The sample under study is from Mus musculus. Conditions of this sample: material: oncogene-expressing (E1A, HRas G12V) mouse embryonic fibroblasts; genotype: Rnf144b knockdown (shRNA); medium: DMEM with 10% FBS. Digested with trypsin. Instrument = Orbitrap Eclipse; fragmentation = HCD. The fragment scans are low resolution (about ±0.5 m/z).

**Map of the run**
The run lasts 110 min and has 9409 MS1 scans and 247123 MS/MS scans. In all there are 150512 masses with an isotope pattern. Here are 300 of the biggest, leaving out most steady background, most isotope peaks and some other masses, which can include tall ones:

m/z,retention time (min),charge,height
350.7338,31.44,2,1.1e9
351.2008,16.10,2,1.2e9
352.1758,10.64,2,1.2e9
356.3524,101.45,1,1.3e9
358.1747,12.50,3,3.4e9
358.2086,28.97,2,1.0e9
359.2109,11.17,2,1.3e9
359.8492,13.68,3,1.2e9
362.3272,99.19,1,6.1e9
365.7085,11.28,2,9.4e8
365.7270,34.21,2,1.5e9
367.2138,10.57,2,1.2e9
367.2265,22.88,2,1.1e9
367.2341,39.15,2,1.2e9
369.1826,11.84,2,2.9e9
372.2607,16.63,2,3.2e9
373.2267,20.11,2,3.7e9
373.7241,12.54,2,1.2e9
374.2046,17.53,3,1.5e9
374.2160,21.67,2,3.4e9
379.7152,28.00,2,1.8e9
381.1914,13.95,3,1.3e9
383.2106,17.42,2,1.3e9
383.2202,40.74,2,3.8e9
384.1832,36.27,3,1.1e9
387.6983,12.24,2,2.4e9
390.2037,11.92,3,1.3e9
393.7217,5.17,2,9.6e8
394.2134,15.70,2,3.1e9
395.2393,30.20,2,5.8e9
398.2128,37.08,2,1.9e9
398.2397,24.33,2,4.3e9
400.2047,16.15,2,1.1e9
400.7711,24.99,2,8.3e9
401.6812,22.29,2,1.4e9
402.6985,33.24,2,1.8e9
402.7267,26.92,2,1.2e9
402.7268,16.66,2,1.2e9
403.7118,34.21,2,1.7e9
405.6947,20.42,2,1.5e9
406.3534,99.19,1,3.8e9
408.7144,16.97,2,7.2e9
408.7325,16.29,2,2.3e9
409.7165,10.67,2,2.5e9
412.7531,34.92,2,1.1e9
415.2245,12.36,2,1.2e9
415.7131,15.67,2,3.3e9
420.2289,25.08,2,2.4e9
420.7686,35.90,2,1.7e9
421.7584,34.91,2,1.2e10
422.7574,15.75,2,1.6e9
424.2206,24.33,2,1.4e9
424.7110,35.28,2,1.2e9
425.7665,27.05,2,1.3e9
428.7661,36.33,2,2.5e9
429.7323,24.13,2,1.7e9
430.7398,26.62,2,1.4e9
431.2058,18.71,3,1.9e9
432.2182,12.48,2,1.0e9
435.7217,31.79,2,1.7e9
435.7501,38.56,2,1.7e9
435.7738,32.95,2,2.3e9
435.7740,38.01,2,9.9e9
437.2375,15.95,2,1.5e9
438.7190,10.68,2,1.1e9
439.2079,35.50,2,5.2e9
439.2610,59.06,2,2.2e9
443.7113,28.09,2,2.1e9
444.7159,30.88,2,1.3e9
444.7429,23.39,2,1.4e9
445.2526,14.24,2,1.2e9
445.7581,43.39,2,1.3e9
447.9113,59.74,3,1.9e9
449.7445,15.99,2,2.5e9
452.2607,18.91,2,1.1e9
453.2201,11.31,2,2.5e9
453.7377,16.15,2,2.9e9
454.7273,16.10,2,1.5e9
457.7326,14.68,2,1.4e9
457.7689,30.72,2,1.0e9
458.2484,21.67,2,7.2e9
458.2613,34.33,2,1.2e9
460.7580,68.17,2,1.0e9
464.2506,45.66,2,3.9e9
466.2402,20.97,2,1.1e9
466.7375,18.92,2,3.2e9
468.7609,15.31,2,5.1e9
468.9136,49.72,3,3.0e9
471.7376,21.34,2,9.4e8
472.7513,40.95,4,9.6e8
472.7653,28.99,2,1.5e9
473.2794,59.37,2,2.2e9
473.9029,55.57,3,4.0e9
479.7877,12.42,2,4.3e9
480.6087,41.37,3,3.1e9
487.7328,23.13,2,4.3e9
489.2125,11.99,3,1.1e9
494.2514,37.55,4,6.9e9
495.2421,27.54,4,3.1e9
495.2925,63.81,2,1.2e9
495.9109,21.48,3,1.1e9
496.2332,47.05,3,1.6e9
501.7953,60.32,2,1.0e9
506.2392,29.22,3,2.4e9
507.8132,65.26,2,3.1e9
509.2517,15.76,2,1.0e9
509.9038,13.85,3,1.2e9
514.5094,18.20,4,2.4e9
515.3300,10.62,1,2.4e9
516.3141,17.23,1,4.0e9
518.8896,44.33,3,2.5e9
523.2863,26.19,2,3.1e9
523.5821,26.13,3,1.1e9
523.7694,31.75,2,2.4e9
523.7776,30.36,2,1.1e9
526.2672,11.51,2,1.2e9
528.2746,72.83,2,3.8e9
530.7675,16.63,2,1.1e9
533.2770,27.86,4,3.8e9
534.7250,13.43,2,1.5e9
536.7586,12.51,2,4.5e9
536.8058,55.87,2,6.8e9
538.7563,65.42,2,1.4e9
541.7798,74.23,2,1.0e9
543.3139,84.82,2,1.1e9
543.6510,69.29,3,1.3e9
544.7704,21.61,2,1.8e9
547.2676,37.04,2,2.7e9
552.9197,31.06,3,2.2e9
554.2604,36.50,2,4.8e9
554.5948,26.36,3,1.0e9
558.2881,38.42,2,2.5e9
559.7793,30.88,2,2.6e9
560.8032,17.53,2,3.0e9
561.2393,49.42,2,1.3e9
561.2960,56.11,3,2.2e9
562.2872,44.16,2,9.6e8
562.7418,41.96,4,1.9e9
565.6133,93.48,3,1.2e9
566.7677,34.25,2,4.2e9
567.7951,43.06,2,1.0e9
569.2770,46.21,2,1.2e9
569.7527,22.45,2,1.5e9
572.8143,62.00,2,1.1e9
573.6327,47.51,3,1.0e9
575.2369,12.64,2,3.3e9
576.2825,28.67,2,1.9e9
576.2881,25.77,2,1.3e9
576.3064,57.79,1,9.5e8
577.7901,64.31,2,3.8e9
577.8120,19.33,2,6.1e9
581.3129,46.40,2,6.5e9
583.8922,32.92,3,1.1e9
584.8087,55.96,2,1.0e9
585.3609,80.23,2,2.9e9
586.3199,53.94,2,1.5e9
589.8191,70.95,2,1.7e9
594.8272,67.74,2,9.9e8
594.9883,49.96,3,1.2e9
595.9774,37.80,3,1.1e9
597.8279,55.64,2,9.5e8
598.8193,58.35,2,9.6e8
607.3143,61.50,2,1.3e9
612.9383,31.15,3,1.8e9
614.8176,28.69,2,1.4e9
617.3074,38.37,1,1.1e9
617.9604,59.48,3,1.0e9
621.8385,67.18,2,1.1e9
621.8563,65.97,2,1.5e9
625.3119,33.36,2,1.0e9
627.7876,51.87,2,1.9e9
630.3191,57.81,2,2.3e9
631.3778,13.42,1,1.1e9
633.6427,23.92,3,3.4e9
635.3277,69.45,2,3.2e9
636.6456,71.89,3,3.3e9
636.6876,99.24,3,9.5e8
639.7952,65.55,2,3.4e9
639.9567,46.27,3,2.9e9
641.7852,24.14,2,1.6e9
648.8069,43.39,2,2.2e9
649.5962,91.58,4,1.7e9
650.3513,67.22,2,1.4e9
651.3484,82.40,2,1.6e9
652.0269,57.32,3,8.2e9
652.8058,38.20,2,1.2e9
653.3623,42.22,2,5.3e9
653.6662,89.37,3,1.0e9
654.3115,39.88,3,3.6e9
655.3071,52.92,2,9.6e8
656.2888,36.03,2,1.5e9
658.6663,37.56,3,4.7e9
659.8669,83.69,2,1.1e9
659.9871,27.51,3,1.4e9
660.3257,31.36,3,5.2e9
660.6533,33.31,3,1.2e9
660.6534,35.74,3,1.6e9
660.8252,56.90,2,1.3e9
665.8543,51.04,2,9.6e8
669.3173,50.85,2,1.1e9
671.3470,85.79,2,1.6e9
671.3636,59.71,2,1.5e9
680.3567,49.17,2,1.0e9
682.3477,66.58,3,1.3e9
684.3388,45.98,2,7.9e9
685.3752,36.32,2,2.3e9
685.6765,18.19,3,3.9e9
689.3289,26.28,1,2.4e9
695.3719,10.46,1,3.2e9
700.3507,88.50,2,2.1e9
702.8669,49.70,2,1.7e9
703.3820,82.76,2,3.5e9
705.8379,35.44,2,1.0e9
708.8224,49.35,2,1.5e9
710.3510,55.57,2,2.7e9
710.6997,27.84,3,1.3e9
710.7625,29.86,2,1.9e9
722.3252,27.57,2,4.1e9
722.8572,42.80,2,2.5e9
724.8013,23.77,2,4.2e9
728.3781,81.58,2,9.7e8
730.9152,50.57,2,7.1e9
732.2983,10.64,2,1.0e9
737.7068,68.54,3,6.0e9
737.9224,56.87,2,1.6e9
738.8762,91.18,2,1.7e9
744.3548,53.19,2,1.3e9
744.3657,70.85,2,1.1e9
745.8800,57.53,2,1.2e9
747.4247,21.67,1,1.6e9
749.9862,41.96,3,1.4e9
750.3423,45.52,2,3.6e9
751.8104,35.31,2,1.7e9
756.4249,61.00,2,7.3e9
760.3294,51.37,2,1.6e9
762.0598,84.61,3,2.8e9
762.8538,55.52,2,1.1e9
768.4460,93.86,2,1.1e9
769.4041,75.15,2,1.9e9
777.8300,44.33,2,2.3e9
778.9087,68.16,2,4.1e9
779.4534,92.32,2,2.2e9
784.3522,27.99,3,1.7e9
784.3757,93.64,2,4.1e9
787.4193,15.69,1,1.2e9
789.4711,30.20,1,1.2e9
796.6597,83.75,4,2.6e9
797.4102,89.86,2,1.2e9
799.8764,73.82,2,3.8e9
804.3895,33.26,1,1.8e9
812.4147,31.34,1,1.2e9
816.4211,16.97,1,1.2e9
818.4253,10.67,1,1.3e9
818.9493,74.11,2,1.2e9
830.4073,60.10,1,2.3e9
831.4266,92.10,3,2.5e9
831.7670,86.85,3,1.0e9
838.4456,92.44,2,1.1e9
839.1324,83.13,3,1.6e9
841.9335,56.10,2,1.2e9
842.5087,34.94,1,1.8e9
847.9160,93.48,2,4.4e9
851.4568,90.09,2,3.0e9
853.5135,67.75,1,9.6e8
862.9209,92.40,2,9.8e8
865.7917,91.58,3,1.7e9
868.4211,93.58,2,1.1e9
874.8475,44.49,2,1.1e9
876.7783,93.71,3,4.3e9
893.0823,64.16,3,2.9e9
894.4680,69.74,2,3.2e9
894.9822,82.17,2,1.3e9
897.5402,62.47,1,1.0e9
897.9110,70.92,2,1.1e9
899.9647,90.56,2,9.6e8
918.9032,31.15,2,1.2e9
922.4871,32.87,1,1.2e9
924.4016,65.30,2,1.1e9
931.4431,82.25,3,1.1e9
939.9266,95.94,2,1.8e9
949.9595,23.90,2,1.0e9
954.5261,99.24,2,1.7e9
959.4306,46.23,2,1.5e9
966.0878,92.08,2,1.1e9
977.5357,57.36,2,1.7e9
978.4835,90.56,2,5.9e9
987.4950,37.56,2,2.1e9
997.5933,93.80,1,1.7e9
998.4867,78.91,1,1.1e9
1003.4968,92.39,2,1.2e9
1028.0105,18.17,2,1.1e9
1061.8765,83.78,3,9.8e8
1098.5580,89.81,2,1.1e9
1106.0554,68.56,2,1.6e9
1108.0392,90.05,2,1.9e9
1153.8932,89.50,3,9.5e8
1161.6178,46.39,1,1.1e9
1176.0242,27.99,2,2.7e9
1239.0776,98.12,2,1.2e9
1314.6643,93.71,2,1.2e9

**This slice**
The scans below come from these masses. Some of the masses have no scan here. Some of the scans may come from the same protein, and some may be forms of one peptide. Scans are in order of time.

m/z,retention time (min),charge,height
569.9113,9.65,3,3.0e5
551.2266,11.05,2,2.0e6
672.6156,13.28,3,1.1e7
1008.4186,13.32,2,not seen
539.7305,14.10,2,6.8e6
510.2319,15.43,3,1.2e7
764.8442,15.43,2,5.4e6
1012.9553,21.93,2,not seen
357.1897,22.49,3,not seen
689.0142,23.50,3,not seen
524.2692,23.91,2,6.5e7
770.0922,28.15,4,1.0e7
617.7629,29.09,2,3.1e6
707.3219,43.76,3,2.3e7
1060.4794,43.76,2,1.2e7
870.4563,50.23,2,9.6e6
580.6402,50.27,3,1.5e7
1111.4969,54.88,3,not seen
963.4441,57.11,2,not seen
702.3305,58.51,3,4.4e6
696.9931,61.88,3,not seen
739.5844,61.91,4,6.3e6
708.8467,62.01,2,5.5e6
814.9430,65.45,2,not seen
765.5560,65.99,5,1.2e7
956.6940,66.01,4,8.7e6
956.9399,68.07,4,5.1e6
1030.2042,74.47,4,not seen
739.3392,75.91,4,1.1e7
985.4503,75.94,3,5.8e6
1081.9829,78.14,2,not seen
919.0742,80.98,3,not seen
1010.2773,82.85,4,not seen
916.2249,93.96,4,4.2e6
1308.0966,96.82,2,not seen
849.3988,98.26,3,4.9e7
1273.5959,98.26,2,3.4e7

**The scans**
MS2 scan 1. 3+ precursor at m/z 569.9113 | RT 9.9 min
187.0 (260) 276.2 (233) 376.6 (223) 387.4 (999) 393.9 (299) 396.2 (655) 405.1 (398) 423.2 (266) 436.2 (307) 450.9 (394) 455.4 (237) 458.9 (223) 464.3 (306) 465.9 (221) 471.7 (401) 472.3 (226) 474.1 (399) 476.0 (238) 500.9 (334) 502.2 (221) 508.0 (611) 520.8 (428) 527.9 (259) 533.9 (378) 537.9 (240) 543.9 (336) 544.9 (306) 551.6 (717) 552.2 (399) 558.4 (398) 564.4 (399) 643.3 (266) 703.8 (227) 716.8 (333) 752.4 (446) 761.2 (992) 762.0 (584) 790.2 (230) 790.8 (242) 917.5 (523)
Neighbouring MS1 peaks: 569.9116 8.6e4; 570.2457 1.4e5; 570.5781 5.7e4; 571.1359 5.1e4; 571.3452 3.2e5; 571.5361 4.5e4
Fragment matches: y13^2+ at 761.2, y6^2+ at 396.2, y13^3+ at 508.0, y3 at 405.1, y4 at 533.9, b13^2+ at 716.8, b12-18^2+ at 643.3, b2 at 187.0, y2 at 276.2, y12^2+ at 703.8
Proposed sequence: GEDGKEEGDEKEEEK, 90%

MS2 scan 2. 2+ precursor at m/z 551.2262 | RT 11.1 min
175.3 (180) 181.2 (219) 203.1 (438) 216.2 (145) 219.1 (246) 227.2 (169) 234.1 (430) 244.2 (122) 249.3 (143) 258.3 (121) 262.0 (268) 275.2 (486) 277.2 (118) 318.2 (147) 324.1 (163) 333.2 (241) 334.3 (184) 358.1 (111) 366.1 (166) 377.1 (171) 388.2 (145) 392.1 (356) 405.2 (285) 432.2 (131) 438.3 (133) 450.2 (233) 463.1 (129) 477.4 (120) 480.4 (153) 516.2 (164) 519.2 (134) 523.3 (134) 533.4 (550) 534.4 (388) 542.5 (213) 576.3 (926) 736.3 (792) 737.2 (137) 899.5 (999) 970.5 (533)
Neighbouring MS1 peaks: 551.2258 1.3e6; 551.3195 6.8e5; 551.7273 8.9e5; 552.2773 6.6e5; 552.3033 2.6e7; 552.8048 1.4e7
Fragment matches: y8 at 899.5, y6 at 576.3, y7 at 736.3, y9 at 970.5, b2 at 203.1, y8^2+ at 450.2, prec-18^2+ at 542.5, b3 at 366.1, y7 isotope at 737.2, y5 at 519.2, y4 at 432.2, y2-17 at 244.2, y3-17 at 358.1
Proposed sequence: MAYC(+57.02)GSGNNK, 99%

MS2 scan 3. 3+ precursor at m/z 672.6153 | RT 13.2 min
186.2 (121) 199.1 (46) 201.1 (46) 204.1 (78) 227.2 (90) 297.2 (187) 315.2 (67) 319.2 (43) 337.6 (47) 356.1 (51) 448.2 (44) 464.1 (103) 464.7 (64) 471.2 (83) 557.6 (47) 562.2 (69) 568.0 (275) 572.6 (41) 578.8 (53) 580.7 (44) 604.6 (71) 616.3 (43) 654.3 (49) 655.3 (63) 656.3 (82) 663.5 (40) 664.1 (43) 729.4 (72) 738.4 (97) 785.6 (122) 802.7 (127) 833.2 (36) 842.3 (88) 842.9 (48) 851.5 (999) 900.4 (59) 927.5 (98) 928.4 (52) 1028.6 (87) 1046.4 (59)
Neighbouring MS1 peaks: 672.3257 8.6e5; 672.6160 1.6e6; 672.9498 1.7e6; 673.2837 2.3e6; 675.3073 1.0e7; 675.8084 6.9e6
Fragment matches: y15^2+ at 851.5, y15^3+ at 568.0, b3-18 at 297.2, y14^2+ at 802.7, y2-18 at 186.2, y13^2+ at 738.4, b8 at 842.3, y6-18 at 656.3, y2 at 204.1, y13-18^2+ at 729.4, b3 at 315.2, y8-17 at 900.4, y9 at 1046.4, y10-18^2+ at 578.8, y6^2+ at 337.6, y4 at 448.2, y3 at 319.2, y11^2+ at 616.3
Proposed sequence: EGQPEEDGKEDQPEEDGK, 99%

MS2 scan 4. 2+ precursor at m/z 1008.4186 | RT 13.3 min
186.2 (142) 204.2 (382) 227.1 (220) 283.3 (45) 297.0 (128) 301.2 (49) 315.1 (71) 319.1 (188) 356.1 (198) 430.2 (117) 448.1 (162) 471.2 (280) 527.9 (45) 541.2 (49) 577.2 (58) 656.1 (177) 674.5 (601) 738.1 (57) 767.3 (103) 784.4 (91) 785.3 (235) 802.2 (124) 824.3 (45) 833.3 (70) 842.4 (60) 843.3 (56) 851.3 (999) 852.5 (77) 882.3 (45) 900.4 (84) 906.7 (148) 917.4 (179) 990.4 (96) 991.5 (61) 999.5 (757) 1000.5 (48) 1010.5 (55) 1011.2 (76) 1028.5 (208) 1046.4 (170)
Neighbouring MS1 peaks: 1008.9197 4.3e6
Same neutral mass as scan 3, in a different charge state and at about the same time. Recurring here: scan 3's b3, y2, y3, y4, y9 and y15^2+.
Fragment matches: y15^2+ at 851.3, prec-18^2+ at 999.5, y2 at 204.2, b7 at 785.3, y3 at 319.1, y8 at 917.4, y9 at 1046.4, y4 at 448.1, b3-18 at 297.0, y7 at 802.2, y4-18 at 430.2, b7-18 at 767.3, y8-17 at 900.4, b3 at 315.1, y5 at 577.2, y3-18 at 301.2, b5 at 541.2, b8-18 at 824.3
Proposed sequence: EGQPEEDGKEDQPEEDGK, 99%

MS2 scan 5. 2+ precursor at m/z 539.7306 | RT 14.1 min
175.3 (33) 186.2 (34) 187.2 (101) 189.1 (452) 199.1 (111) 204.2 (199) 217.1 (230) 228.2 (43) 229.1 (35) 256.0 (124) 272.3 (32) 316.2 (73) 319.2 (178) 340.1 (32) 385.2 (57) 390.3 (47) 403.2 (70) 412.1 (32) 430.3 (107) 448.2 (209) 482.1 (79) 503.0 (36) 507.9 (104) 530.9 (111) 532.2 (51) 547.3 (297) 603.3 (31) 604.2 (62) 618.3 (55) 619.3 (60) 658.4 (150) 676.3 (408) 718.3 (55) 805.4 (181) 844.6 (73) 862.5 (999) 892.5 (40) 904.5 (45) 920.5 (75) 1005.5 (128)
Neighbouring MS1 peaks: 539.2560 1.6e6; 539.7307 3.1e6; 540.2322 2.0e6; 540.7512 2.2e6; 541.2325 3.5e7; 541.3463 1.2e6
Fragment matches: y8 at 862.5, a2 at 189.1, y6 at 676.3, y5 at 547.3, b2 at 217.1, y4 at 448.2, y2 at 204.2, y7 at 805.4, y3 at 319.2, y6-18 at 658.4, b3-18 at 256.0, prec-18^2+ at 530.9, b2-18 at 199.1, y4-18 at 430.3, y2-17 at 187.2, y9^2+ at 482.1, b4 at 403.2, b4-18 at 385.2, b5 at 532.2, y2-18 at 186.2, a6 at 603.3
Proposed sequence: DTGEEVEDGK, 99%

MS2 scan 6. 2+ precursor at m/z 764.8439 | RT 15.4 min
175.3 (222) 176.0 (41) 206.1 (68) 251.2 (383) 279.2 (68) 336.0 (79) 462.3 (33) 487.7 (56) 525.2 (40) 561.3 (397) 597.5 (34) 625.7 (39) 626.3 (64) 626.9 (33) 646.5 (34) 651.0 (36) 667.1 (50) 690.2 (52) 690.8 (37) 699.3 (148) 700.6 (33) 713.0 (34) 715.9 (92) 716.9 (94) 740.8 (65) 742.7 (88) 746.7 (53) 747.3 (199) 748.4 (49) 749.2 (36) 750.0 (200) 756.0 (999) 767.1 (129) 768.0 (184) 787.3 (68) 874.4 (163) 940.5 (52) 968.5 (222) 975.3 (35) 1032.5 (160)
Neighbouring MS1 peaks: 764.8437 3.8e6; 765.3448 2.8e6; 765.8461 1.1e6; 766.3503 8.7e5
Fragment matches: prec-18^2+ at 756.0, y5 at 561.3, a2 at 251.2, b10 at 968.5, y1 at 175.3, y8-17 at 874.4, y10-17 at 1032.5, y14^2+ or y6-18 at 699.3, b3 at 336.0, y7-17 at 787.3, b2 at 279.2, a10 at 940.5, y10^2+ at 525.2, y13^2+ at 625.7, y12^2+ at 597.5, b5-18 at 462.3
Proposed sequence: MFGGSGTSSRPSSN(+0.98)R, 90%

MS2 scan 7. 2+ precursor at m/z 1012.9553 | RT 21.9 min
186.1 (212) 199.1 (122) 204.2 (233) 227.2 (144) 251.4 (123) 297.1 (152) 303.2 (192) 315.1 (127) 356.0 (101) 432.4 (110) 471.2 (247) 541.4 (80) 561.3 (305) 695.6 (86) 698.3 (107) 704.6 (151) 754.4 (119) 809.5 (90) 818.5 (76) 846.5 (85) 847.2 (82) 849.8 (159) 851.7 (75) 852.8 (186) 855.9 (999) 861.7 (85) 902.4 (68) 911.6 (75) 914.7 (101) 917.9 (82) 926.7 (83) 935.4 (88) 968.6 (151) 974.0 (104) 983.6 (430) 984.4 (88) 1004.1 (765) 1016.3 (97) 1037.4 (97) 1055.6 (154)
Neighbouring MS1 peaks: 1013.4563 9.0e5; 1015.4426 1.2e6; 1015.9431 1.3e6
Fragment matches: y15^2+ at 855.9, prec-18^2+ at 1004.1, y5 at 561.3, y2 at 204.2, y2-18 at 186.1, y3 at 303.2, y9 at 1055.6, b3-18 at 297.1, b3 at 315.1, y4 at 432.4, y6 at 698.3, b5 at 541.4, b16-18^2+ at 902.4
Proposed sequence: EGQPEEDGKEDLHEEVGK, 99%

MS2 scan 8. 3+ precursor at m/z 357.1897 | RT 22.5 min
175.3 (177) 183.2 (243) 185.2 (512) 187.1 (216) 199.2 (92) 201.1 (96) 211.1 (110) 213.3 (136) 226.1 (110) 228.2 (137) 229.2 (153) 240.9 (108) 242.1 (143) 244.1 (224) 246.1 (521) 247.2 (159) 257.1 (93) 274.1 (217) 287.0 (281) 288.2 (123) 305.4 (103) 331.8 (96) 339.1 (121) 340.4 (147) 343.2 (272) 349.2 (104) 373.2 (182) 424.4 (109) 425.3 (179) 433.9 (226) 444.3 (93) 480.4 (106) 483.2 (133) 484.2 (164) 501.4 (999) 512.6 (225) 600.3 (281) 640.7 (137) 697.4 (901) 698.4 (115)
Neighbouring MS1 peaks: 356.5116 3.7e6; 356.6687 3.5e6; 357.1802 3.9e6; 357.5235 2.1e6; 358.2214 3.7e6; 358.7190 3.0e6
Fragment matches: y6 at 697.4, b2 at 187.1, b3 at 373.2, y3 at 425.3, y6 isotope at 698.4, y6^2+ at 349.2
Proposed sequence: VSWGQSHLR, 99%

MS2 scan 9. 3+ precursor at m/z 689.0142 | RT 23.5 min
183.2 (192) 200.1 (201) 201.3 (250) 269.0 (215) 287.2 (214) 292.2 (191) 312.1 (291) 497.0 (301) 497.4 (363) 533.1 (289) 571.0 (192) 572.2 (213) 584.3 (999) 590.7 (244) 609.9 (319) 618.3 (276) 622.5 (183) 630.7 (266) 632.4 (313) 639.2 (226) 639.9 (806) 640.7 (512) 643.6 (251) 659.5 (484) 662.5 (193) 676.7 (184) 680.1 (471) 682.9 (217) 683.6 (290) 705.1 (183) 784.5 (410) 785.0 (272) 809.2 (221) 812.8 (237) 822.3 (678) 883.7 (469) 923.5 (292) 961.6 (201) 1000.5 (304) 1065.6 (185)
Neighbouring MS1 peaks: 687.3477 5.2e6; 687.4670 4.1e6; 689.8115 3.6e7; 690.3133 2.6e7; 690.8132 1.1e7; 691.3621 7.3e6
Fragment matches: y5 at 584.3, b7 at 822.3, b6 at 659.5, y7 at 784.5, y4 at 497.4, b11-18^2+ at 632.4, y9 at 1000.5, b9^2+ at 533.1, b14^2+ at 785.0, b5 at 572.2, b9 at 1065.6, y11^2+ at 622.5
Proposed sequence: RLSQSSYQDSESLSPPRK, 90%

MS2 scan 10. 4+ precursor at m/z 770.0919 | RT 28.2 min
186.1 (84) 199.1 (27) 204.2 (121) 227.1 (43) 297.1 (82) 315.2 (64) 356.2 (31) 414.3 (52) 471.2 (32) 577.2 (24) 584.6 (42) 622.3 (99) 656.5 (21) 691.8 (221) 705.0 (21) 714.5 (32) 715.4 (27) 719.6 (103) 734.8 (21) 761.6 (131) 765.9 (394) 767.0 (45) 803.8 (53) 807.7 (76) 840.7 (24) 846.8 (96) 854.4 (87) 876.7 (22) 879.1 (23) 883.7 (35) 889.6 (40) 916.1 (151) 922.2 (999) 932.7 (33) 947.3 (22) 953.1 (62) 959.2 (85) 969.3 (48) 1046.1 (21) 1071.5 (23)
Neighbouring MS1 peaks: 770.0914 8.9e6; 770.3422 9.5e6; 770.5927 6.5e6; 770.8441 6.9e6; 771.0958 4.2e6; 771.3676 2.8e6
Fragment matches: y24^3+ at 922.2, prec-18^4+ at 765.9, y24-18^3+ or y24-17^3+ at 916.1, y2 at 204.2, y16^3+ at 622.3, y22^3+ at 846.8, y2-18 at 186.1, b3-18 at 297.1, y14^2+ at 807.7, b3 at 315.2, y7^2+ at 414.3, y23^3+ at 889.6, y16^2+ at 932.7, y6 at 714.5, y5 at 577.2, y9 at 1071.5
Proposed sequence: EGQPEEDGKEDLHEEVGKEDLHEEDGK, 90%

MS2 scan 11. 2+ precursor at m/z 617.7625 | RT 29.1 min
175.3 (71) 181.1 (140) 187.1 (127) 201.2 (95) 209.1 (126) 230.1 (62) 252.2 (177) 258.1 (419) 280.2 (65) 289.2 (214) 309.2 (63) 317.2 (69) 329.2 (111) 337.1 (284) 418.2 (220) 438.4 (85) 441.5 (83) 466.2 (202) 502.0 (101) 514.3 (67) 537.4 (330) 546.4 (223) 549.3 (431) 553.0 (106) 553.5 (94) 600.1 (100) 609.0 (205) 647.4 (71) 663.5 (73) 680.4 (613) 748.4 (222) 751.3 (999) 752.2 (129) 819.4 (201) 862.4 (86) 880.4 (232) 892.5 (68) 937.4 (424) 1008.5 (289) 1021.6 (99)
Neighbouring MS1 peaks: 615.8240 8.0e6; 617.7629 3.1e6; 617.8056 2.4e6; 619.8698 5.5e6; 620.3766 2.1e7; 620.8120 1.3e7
Fragment matches: y6 at 751.3, y5 at 680.4, y4 at 549.3, y8 at 937.4, y9 at 1008.5, b4-18 at 337.1, y7 at 880.4, y3 at 418.2, y2 at 289.2, prec-18^2+ at 609.0, b5-18 at 466.2, y6 isotope at 752.2, b2-18 at 209.1, y10^2+ at 553.5, y7-18 at 862.4, y1 at 175.3, b3-18 at 280.2
Proposed sequence: EPAGEAMMENR, 99%

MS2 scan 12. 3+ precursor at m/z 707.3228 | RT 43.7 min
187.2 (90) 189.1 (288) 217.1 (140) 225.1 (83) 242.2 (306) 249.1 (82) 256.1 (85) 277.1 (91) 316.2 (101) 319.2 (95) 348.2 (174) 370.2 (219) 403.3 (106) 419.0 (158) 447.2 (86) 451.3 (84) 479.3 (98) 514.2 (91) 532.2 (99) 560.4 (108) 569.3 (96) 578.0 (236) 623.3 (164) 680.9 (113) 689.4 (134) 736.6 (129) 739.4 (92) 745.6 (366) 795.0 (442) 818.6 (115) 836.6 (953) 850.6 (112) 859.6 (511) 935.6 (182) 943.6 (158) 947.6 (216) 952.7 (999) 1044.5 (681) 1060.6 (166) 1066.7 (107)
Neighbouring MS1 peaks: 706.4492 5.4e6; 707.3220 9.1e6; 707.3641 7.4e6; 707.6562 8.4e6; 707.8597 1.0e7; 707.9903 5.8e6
Compared with scan 5, the neutral mass is about 1041.50 Da heavier. Recurring here: scan 5's b2, b4 and b5.
Fragment matches: y17^2+ at 952.7, y15^2+ at 859.6, y14^2+ at 795.0, y13^2+ at 745.6, y8 at 947.6, y9 or b10 at 1060.6, y11^2+ at 623.3, y17-18^2+ at 943.6, b2 at 217.1, y6 at 689.4, y13-18^2+ at 736.6, y7 at 818.6, y12^2+ at 680.9, y15-18^2+ at 850.6, y5 at 560.4, b4 at 403.3, b5 at 532.2
Proposed sequence: DTGEEVEDGKIEEEGLNEK, 99%

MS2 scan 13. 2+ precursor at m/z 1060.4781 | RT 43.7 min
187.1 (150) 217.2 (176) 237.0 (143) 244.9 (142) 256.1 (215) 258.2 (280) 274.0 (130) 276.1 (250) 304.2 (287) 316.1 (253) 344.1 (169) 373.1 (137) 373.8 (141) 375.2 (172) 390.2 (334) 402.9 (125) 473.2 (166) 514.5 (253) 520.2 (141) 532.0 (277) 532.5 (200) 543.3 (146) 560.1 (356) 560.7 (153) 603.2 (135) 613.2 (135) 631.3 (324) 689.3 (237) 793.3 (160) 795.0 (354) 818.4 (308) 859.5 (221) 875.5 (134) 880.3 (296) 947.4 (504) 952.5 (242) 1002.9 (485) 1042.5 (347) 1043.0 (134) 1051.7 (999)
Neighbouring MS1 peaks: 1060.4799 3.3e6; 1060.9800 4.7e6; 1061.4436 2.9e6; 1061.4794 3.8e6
The same neutral mass as scan 12, in a different charge state and at about the same time. Recurring here: that scan's b5, y5, y6, y7, y8, y14^2+, y15^2+ and y17^2+.
Fragment matches: prec-18^2+ at 1051.7, y8 at 947.4, y18^2+ at 1002.9, y5 at 560.1, y14^2+ at 795.0, b10-18 at 1042.5, y3 at 390.2, b6 at 631.3, y7 at 818.4, y2-18 at 258.2, b5 at 532.0, y2 at 276.1, y17^2+ at 952.5, y6 at 689.3, y15^2+ at 859.5, b3-18 at 256.1, b2 at 217.2, a4 at 375.2, y5-17 at 543.3, y3-17 at 373.1, b6-18 at 613.2, a6 at 603.2, b8 at 875.5, b3 at 274.0, b4 at 402.9
Proposed sequence: DTGEEVEDGKIEEEGLNEK, 99%

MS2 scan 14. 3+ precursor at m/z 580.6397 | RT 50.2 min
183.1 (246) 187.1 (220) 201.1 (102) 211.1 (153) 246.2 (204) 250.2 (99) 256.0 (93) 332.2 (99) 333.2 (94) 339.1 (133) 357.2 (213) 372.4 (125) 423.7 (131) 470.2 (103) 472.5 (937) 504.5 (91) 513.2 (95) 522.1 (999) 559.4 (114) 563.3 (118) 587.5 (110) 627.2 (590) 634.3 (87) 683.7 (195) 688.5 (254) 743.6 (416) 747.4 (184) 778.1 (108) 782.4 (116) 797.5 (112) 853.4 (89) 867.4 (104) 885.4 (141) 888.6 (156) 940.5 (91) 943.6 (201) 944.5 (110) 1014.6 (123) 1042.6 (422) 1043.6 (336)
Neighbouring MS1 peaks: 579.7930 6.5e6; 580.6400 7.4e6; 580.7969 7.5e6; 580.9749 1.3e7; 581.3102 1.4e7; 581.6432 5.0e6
Fragment matches: y9^2+ at 522.1, y11^2+ at 627.2, y9 at 1042.6, y9 isotope at 1043.6, b2 at 187.1, b4-18 at 357.2, y2 at 246.2, y12^2+ at 683.7, b15^2+ at 797.5, y5 at 587.5, b5-18 at 470.2, b3-18 at 256.0, b10-18^2+ at 504.5
Proposed sequence: DASTIPIPETKPEDVK, 90%

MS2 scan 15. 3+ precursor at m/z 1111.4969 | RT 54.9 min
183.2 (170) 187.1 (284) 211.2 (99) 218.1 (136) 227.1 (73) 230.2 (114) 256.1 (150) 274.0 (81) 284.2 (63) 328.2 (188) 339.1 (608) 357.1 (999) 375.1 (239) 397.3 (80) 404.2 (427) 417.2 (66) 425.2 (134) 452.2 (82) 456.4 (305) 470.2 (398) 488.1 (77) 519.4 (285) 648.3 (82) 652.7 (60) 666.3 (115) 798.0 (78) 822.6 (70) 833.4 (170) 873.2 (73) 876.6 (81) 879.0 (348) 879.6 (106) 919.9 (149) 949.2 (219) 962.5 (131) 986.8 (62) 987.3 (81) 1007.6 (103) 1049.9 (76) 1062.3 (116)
Fragment matches: b4-18 at 357.1, y4 at 404.2, b5-18 at 470.2, y23^3+ at 879.0, y5 at 519.4, b2 at 187.1, b4 at 375.1, y25^3+ at 949.2, y8 at 833.4, b3-18 at 256.1, y16^2+ at 919.9, y2 at 218.1, y9 at 962.5, y6 at 648.3, b3 at 274.0, b5 at 488.1, y28^3+ at 1049.9, y8^2+ at 417.2, y26^3+ at 986.8
Proposed sequence: DASTIPIPETKPEDVKDEC(+57.02)NMENAEN(+0.98)GEAK, 90%

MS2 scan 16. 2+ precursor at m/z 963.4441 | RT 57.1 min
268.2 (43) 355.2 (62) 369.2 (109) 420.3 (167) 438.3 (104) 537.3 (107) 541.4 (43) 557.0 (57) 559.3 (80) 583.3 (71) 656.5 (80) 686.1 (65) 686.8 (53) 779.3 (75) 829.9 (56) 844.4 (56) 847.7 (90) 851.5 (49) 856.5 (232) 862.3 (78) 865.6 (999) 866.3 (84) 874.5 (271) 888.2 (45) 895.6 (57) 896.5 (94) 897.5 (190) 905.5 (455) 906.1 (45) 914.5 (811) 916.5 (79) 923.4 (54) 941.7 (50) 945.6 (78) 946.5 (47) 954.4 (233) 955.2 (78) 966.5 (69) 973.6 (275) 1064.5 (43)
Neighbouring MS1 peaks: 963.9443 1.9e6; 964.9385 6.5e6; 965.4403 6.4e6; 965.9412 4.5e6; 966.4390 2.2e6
Fragment matches: y9 at 973.6, prec-18^2+ at 954.4, y4 at 420.3, b4 at 369.2, b6-18 at 537.3, b5-18 at 438.3, y8 at 916.5, y14^2+ at 779.3, y5 at 583.3, y15^2+ at 829.9, b3 at 268.2
Proposed sequence: (-17.03)-QGVTSVTC(+57.02)HGGYLYSTGR, 99%

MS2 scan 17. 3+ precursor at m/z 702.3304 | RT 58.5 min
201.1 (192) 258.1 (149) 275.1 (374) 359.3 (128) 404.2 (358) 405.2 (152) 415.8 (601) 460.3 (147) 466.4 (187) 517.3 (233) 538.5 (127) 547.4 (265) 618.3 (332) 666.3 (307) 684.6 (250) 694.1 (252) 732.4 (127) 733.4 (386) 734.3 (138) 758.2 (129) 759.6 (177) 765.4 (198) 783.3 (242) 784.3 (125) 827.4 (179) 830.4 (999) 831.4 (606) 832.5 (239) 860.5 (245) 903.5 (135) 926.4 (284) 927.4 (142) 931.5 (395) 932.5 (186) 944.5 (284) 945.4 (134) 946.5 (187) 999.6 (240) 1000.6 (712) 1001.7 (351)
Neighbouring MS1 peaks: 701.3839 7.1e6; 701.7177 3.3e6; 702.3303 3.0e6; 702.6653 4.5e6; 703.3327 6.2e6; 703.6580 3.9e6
Fragment matches: y8 at 830.4, y8 isotope at 831.4, y8^2+ at 415.8, y9 at 931.5, y7 at 733.4, y6 at 618.3, b8-18 at 926.4, b8 at 944.5, y5 at 547.4, b2 at 201.1, y9^2+ at 466.4, y9 isotope at 932.5, y4 at 460.3, b8-18 isotope at 927.4, y7 isotope at 734.3, b8 isotope at 945.4, y3 at 359.3, b9^2+ at 538.5
Proposed sequence: AEIHC(+57.02)FSVMVTPDASTPSR, 99%

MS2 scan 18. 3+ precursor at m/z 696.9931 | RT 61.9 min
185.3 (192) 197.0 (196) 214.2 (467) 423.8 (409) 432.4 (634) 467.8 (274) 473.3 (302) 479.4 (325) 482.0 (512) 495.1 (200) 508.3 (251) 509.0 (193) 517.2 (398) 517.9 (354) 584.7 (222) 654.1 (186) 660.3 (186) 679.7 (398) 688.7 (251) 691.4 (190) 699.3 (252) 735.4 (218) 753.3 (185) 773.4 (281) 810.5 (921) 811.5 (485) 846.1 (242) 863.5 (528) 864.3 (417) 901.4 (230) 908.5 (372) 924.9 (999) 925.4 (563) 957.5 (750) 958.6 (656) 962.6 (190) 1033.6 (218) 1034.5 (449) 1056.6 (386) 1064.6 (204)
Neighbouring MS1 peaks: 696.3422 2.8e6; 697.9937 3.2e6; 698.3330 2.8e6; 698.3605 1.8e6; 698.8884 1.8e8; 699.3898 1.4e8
Fragment matches: y7 at 810.5, y8 at 957.5, b7^2+ at 432.4, b7 at 863.5, b8^2+ at 482.0, y7 isotope at 811.5, b9^2+ at 517.2, y9 at 1056.6, y8^2+ at 479.4, b9-18^2+ at 508.3, b6 at 735.4, b9 at 1033.6, prec-18^3+ at 691.4, b8 at 962.6, y6 at 753.3
Proposed sequence: QN(+0.98)RYDGQVAVFGSDFQEK, 65%; else Q(+0.98)NRYDGQVAVFGSDFQEK, 20%; else QNRYDGQ(+0.98)VAVFGSDFQEK, 5%

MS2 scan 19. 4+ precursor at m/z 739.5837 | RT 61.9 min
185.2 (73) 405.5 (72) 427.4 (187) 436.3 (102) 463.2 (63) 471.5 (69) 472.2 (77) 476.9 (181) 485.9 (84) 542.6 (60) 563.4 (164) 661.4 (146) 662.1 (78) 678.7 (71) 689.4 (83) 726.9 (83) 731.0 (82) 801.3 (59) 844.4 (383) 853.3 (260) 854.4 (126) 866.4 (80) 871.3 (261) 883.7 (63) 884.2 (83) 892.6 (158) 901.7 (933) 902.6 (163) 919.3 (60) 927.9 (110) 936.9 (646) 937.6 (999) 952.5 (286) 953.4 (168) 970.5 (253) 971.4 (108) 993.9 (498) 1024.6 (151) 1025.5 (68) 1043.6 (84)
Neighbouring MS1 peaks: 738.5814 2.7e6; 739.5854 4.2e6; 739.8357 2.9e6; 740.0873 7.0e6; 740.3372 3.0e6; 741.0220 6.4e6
Fragment matches: y15^2+ at 901.7, y16^2+ at 936.9, y17^2+ at 993.9, b9-18 at 952.5, b8 at 871.3, b8-18 at 853.3, b9 at 970.5, b9-18 isotope at 953.4, y4 at 563.4, y15-18^2+ at 892.6, y9 at 1024.6, y5-17 or y11^2+ at 661.4, b8-18 isotope at 854.4, b25^3+ or y16-18^2+ at 927.9, b9 isotope at 971.4, b8^2+ at 436.3, b9^2+ at 485.9, y12^2+ at 726.9, y7 at 866.4, b2-17 at 185.2, y9 isotope at 1025.5, b10^2+ at 542.6
Proposed sequence: NSVC(+57.02)HTATVIAN(+0.98)SFMHC(+57.02)GTTSDQFLR, 40%

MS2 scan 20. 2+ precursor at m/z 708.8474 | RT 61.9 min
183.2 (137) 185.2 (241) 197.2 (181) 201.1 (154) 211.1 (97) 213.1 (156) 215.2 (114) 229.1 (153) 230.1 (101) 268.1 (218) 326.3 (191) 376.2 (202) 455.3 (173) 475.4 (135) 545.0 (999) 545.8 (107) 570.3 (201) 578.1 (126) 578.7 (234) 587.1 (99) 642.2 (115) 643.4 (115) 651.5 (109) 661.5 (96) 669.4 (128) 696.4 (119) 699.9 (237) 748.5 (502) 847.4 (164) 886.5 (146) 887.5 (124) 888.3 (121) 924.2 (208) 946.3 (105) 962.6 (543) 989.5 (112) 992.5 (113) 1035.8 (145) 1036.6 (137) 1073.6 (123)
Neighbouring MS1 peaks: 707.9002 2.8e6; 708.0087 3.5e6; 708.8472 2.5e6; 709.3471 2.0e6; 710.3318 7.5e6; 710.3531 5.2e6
Fragment matches: y9 at 962.6, y7 at 748.5, a2 at 185.2, prec-18^2+ at 699.9, y3 at 376.2, b5 at 570.3, b3 at 326.3, b4 at 455.3, y8 at 847.4, b2 at 213.1, y4 at 475.4, b6 at 669.4, y10-18 at 1073.6, y6-18 at 643.4, y12^2+ or b6-18 at 651.5, y6 at 661.5
Proposed sequence: DPLEDVSADVTQK, 99%

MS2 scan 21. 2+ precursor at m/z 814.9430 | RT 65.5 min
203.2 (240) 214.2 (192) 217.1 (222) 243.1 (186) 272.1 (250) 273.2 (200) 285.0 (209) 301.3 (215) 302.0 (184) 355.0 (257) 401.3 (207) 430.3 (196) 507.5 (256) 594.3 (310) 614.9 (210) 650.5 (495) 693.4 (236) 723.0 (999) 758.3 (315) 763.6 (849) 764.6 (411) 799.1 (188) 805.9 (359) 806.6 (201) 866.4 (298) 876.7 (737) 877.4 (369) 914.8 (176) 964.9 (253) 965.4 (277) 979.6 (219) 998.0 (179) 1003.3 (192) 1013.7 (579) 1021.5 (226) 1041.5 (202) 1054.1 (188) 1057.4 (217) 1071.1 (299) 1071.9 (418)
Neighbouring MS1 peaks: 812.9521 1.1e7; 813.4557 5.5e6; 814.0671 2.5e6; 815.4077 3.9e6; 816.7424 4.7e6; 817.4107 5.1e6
Fragment matches: y12^2+ at 723.0, y6 at 763.6, y7 at 876.7, y8 at 1013.7, y5 at 650.5, y6 isotope at 764.6, prec-18^2+ at 805.9, b8 at 866.4, y8^2+ at 507.5, b9 at 979.6, y10^2+ at 614.9, b4 at 401.3
Proposed sequence: IASEQSHLISQLFR, 99%

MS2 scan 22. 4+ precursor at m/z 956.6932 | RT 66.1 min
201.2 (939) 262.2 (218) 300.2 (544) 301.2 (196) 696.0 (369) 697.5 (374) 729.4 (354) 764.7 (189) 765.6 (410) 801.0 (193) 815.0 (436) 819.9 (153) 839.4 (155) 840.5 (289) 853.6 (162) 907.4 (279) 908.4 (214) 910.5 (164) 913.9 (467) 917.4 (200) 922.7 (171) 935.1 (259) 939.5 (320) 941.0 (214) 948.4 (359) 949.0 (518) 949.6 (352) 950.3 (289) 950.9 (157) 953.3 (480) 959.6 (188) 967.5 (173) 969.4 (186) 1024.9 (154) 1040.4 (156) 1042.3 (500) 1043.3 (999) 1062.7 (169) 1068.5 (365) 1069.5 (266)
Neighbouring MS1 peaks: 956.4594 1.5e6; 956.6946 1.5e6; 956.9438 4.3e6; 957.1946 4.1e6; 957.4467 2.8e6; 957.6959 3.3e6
Fragment matches: y24^3+ at 1043.3, b2 at 201.2, b3 at 300.2, y14^2+ at 949.0, y15^2+ at 1042.3, b23^3+ at 953.3, y18^3+ at 815.0, b6 at 697.5, y8 at 1068.5, y8 isotope at 1069.5, y7 at 967.5, b8 at 922.7, y19^3+ at 853.6, y6 at 839.4
Proposed sequence: SLVLQRPQTWGDC(+57.02)VTWAC(+57.02)HHWHTQYC(+57.02)NNIR, 90%

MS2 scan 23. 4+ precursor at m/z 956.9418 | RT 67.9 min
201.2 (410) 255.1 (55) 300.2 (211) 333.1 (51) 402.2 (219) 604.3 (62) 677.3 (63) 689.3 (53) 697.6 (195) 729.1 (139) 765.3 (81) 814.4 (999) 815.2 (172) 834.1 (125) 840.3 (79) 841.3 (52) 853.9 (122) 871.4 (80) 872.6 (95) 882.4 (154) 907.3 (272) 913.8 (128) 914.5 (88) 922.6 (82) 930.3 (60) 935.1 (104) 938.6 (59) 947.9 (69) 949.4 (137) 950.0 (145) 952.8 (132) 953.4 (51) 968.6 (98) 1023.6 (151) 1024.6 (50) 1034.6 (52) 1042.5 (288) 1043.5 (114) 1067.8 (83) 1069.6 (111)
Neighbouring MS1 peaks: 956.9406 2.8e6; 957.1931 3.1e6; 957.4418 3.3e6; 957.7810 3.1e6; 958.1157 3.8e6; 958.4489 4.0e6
Compared with scan 22, the neutral mass is about 0.99 Da heavier. Shared peaks include that scan's b2, b3, b6, b8, b23^3+, y14^2+, y15^2+ and y19^3+.
Fragment matches: b2 at 201.2, y15^2+ at 1042.5, y3 at 402.2, b3 at 300.2, b6 at 697.6, b9 at 1023.6, y16^3+ at 729.1, y14^2+ at 949.4, prec-18^4+ at 952.8, y12^2+ at 834.1, y19^3+ at 853.9, y8 at 1069.6, y21^3+ at 935.1, y7 at 968.6, b8 at 922.6, y11^2+ at 765.3, b15^2+ at 871.4, y6 at 840.3, y5 at 677.3, y6 isotope at 841.3, b23^3+ at 953.4, b9 isotope at 1024.6
Proposed sequence: SLVLQRPQTWGDC(+57.02)VTWAC(+57.02)HHWHTQYC(+57.02)N(+0.98)NIR, 95%

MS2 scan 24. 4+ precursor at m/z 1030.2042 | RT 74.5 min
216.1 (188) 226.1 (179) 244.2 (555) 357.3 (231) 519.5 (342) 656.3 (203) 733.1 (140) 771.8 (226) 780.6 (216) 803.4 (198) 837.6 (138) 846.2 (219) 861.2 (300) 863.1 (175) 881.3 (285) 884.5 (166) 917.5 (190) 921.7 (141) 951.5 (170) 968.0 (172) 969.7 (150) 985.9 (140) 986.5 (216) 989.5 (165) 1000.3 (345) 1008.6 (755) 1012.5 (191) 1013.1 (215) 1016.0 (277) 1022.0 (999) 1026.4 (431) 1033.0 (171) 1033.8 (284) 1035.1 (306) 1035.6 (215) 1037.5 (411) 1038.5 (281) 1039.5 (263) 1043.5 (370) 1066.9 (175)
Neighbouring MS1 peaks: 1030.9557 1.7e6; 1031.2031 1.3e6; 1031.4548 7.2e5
Fragment matches: b2 at 244.2, y8 at 1037.5, y4 or y8^2+ at 519.5, y8 isotope at 1038.5, b3 at 357.3, y5 at 656.3, y6 at 803.4, a2 at 216.1, b2-18 at 226.1, y25^3+ at 969.7
Proposed sequence: NELNEYTQYGHESPSHTSSEINSAYLESFFHSC(+57.02)PR, 60%

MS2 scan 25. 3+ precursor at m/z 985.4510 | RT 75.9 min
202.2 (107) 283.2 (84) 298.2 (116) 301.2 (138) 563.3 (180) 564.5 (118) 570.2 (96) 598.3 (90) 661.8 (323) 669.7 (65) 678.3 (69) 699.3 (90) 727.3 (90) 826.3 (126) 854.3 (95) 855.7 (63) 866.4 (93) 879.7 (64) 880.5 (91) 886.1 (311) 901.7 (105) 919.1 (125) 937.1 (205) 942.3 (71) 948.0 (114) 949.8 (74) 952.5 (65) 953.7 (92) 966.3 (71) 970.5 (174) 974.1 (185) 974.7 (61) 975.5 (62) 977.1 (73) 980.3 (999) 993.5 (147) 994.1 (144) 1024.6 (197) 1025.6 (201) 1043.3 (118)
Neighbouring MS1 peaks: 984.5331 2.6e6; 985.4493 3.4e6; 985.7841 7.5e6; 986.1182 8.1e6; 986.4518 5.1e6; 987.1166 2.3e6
Fragment matches: b16^2+ at 886.1, y9 at 1024.6, y4 at 563.3, b9 at 970.5, b3 at 301.2, b2 at 202.2, b8-17 at 854.3, y7 at 866.4, b5 at 598.3, b6 at 699.3, b3-18 at 283.2, b9-18 at 952.5
Proposed sequence: NSVC(+57.02)HTATVIANSFMHC(+57.02)GTTSDQFLR, 90%

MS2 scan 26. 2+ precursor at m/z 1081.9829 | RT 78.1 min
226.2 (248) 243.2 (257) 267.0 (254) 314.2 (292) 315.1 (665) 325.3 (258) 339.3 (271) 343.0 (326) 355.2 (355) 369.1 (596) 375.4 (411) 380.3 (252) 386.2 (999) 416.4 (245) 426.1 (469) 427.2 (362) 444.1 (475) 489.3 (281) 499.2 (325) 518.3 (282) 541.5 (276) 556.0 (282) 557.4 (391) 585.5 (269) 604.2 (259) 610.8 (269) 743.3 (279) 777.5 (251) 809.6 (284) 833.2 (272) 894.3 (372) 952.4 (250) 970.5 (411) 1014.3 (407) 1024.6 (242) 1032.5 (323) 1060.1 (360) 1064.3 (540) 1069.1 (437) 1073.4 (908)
Fragment matches: b4 at 386.2, b3 at 315.1, b4-17 at 369.1, y8 at 970.5, b5 at 499.2, b7 at 743.3, y14^2+ at 833.2, y8-18 at 952.4, y18^2+ at 1024.6
Proposed sequence: N(+0.98)AQAIEDMVGYAQETQHEK, 50%; else NAQ(+0.98)AIEDMVGYAQETQHEK, 5%

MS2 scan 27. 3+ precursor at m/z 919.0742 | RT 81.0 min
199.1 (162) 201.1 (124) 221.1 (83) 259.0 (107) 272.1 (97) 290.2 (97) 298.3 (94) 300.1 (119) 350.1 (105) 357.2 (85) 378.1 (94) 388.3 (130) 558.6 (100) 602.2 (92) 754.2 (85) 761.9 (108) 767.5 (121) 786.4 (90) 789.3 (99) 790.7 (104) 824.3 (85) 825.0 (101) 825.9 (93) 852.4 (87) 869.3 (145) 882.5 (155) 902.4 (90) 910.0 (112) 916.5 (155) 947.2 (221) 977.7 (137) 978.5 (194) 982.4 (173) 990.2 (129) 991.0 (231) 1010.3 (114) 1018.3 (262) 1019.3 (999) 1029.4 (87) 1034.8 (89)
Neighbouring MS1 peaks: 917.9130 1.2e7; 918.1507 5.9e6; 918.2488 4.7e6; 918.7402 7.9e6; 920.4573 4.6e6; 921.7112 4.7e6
Fragment matches: y9 at 916.5, b2 at 259.0, y16^2+ at 789.3, y4 at 378.1
Proposed sequence: EEDMLSGTEADAGC(+57.02)GLSDPNLTLSSGK with an M+1 precursor, 50%

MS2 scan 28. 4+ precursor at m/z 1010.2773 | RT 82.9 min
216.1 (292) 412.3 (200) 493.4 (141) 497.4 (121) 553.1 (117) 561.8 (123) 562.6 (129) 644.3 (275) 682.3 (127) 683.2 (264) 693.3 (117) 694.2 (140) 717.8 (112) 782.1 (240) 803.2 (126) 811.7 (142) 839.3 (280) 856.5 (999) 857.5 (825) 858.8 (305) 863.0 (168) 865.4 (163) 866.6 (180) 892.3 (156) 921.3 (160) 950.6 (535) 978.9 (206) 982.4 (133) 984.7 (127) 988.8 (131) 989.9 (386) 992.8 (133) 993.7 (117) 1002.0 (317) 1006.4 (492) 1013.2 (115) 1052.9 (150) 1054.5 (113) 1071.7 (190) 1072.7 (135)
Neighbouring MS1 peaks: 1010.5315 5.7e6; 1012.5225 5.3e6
Fragment matches: y8 at 856.5, y18^2+ or b25^3+ at 989.9, y6 at 644.3, b13^2+ at 782.1, y4-18 at 412.3, y10 at 1071.7, b7 at 865.4, y17^2+ at 921.3, y10 isotope at 1072.7, y9 at 984.7, b9^2+ at 561.8, b8^2+ at 497.4, b12^2+ at 717.8
Proposed sequence: KLHDEEIQELQAQIQEQHVQ(+0.98)IDVDVSKPDLTAALR, 10%; else KLHDEEIQELQAQIQ(+0.98)EQHVQIDVDVSKPDLTAALR, 10%; else KLHDEEIQELQAQ(+0.98)IQEQHVQIDVDVSKPDLTAALR, 5%; else KLHDEEIQELQAQIQEQ(+0.98)HVQIDVDVSKPDLTAALR, 5%

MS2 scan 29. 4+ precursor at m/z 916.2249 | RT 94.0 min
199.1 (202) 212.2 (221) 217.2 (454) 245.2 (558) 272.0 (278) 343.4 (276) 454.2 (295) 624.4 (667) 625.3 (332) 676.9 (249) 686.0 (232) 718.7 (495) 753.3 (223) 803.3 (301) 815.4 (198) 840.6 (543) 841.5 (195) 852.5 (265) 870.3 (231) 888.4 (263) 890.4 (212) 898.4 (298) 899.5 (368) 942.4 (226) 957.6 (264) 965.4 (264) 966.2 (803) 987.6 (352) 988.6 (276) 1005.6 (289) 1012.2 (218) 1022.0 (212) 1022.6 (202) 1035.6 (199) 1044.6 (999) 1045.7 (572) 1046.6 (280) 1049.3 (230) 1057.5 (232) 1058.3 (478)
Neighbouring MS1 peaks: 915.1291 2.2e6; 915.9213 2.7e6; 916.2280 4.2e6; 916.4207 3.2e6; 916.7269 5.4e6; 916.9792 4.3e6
Fragment matches: y10 at 1044.6, y6 at 624.4, y10 isotope at 1045.7, y8 at 840.6, y13^2+ at 718.7, b16-18^2+ at 899.5, y9 at 987.6, y6 isotope at 625.3, y22^3+ at 803.3, b9 at 1005.6, y2 at 272.0, y3 at 343.4, b17^2+ at 965.4, b19^2+ at 1057.5, y7 at 753.3, b18^2+ at 1022.0, b8 at 890.4, b2 at 199.1, y8 isotope at 841.5
Proposed sequence: VVQGHQQLDSYKN(+0.98)GFLNLALPFFGFSEPLAAPR, 75%; else VVQGHQQLDSYKNGFLN(+0.98)LALPFFGFSEPLAAPR, 15%

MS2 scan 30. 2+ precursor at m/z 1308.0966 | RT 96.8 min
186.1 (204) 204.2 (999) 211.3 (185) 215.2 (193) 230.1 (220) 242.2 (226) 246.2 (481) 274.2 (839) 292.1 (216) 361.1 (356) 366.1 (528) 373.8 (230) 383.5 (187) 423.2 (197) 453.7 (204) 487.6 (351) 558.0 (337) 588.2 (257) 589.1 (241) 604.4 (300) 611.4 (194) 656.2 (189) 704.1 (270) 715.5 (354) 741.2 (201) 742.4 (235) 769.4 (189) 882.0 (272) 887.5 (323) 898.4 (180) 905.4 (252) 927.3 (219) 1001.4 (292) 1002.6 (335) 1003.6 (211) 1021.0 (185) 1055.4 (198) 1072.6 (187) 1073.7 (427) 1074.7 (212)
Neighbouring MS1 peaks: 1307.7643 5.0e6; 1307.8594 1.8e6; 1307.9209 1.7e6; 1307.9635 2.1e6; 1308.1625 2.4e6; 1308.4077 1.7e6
Fragment matches: y2 at 246.2, y10 at 1073.7, y3 at 361.1, y9 at 1002.6, y8 at 887.5, b5-18 at 604.4, y5 at 588.2, y10 isotope at 1074.7, y9 isotope at 1003.6, a6 at 741.2, y10-18 or y19^2+ at 1055.4, b6 at 769.4, b7-18 at 898.4
Proposed sequence: IYDDDFFQNLDGVAN(+0.98)ALDNIDAR, 50%; else IYDDDFFQN(+0.98)LDGVANALDNIDAR, 20%; else IYDDDFFQNLDGVANALDN(+0.98)IDAR, 5%

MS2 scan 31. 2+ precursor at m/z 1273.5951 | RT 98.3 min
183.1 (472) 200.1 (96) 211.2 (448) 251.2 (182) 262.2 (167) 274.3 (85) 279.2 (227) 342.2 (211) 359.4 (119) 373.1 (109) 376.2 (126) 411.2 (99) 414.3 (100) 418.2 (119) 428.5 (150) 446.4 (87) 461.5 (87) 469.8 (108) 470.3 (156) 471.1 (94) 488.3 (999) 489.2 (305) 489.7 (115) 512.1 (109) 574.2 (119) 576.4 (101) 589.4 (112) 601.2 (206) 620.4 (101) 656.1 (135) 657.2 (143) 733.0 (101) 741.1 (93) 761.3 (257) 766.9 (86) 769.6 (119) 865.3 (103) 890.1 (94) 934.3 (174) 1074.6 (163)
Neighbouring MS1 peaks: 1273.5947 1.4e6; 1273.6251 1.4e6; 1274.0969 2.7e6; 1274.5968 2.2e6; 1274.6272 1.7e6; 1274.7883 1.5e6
Fragment matches: y4 at 488.3, y6 at 761.3, b2 at 279.2, y5 at 601.2, a2 at 251.2, b7 at 934.3, y2 at 262.2, y9 at 1074.6, y4-18 at 470.3, b3 at 376.2, b5 at 620.4
Proposed sequence: FMPIMQWLYFDALEC(+57.02)LPEDK, 99%

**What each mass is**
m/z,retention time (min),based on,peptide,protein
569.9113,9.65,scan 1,GEDGKEEGDEKEEEK,Hmgn5
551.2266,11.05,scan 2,MAYC(+57.02)GSGNNK,Psmd1
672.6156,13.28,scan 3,EGQPEEDGKEDQPEEDGK,Hmgn5
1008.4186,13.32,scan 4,EGQPEEDGKEDQPEEDGK,Hmgn5
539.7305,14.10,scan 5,DTGEEVEDGK,Hmgn5
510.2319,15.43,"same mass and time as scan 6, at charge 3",MFGGSGTSSRPSSN(+0.98)R,Vim
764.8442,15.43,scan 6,MFGGSGTSSRPSSN(+0.98)R,Vim
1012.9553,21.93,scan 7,EGQPEEDGKEDLHEEVGK,Hmgn5
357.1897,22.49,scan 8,VSWGQSHLR,Wdr6
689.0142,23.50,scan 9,RLSQSSYQDSESLSPPRK,Tmpo
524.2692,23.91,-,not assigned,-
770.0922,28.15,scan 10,EGQPEEDGKEDLHEEVGKEDLHEEDGK,Hmgn5
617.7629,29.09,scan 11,EPAGEAMMENR,Dgcr8
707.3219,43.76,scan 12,DTGEEVEDGKIEEEGLNEK,Hmgn5
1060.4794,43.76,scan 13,DTGEEVEDGKIEEEGLNEK,Hmgn5
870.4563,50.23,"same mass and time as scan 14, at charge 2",DASTIPIPETKPEDVK,Hmgn5
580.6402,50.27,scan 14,DASTIPIPETKPEDVK,Hmgn5
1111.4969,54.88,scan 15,DASTIPIPETKPEDVKDEC(+57.02)NMENAEN(+0.98)GEAK,Hmgn5
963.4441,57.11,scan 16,(-17.03)-QGVTSVTC(+57.02)HGGYLYSTGR,Wdr6
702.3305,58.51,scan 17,AEIHC(+57.02)FSVMVTPDASTPSR,Wdr6
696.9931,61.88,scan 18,QN(+0.98)RYDGQVAVFGSDFQEK (site uncertain),Uba1
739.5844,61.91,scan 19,NSVC(+57.02)HTATVIAN(+0.98)SFMHC(+57.02)GTTSDQFLR (only a guess),"Psmd1, if the peptide is right"
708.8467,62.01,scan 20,DPLEDVSADVTQK,Zc3hav1
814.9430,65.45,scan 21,IASEQSHLISQLFR,Thada
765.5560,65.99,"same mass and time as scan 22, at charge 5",SLVLQRPQTWGDC(+57.02)VTWAC(+57.02)HHWHTQYC(+57.02)NNIR,Uba1
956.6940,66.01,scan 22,SLVLQRPQTWGDC(+57.02)VTWAC(+57.02)HHWHTQYC(+57.02)NNIR,Uba1
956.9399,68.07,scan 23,SLVLQRPQTWGDC(+57.02)VTWAC(+57.02)HHWHTQYC(+57.02)N(+0.98)NIR,Uba1
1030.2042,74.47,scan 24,NELNEYTQYGHESPSHTSSEINSAYLESFFHSC(+57.02)PR (uncertain),"Zc3hav1, if the peptide is right"
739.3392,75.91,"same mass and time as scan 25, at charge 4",NSVC(+57.02)HTATVIANSFMHC(+57.02)GTTSDQFLR,Psmd1
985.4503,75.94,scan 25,NSVC(+57.02)HTATVIANSFMHC(+57.02)GTTSDQFLR,Psmd1
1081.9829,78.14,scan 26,N(+0.98)AQAIEDMVGYAQETQHEK (uncertain),"Psmd1, if the peptide is right"
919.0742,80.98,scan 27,EEDMLSGTEADAGC(+57.02)GLSDPNLTLSSGK with an M+1 precursor (uncertain),"Lrrc47, if the peptide is right"
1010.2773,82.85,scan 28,KLHDEEIQELQAQIQEQHVQ(+0.98)IDVDVSKPDLTAALR (only a guess),"Vim, if the peptide is right"
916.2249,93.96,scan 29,VVQGHQQLDSYKN(+0.98)GFLNLALPFFGFSEPLAAPR (site uncertain),Uba1
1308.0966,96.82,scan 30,IYDDDFFQNLDGVAN(+0.98)ALDNIDAR (uncertain),"Uba1, if the peptide is right"
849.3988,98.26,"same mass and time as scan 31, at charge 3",FMPIMQWLYFDALEC(+57.02)LPEDK,Uba1
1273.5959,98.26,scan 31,FMPIMQWLYFDALEC(+57.02)LPEDK,Uba1

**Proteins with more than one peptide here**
- Scans 1, 3, 4, 5, 7, 10, 12, 13, 14 and 15: 8 peptides of High mobility group nucleosome-binding domain-containing protein 5 (Hmgn5, Q9JL35). These scans cover residues 54-83, 143-161, 185-199, 237-263 and 309-326 of its 406 residues.
- Scans 2 and 25: 2 peptides of 26S proteasome non-ATPase regulatory subunit 1 (Psmd1, Q3TXS7). These scans cover residues 362-387 and 588-597 of its 953 residues. Scans 19 and 26 may belong here too.
- Scans 8, 16 and 17: 3 peptides of tRNA (34-2'-O)-methyltransferase regulator WDR6 (Wdr6, Q99ME2). These scans cover residues 97-105, 570-587 and 809-827 of its 1125 residues.
- Scans 18, 22, 23, 29 and 31: 4 peptides of Ubiquitin-like modifier-activating enzyme 1 (Uba1, Q02053). These scans cover residues 417-436, 448-465, 694-723 and 912-944 of its 1058 residues. Scan 30 may belong here too.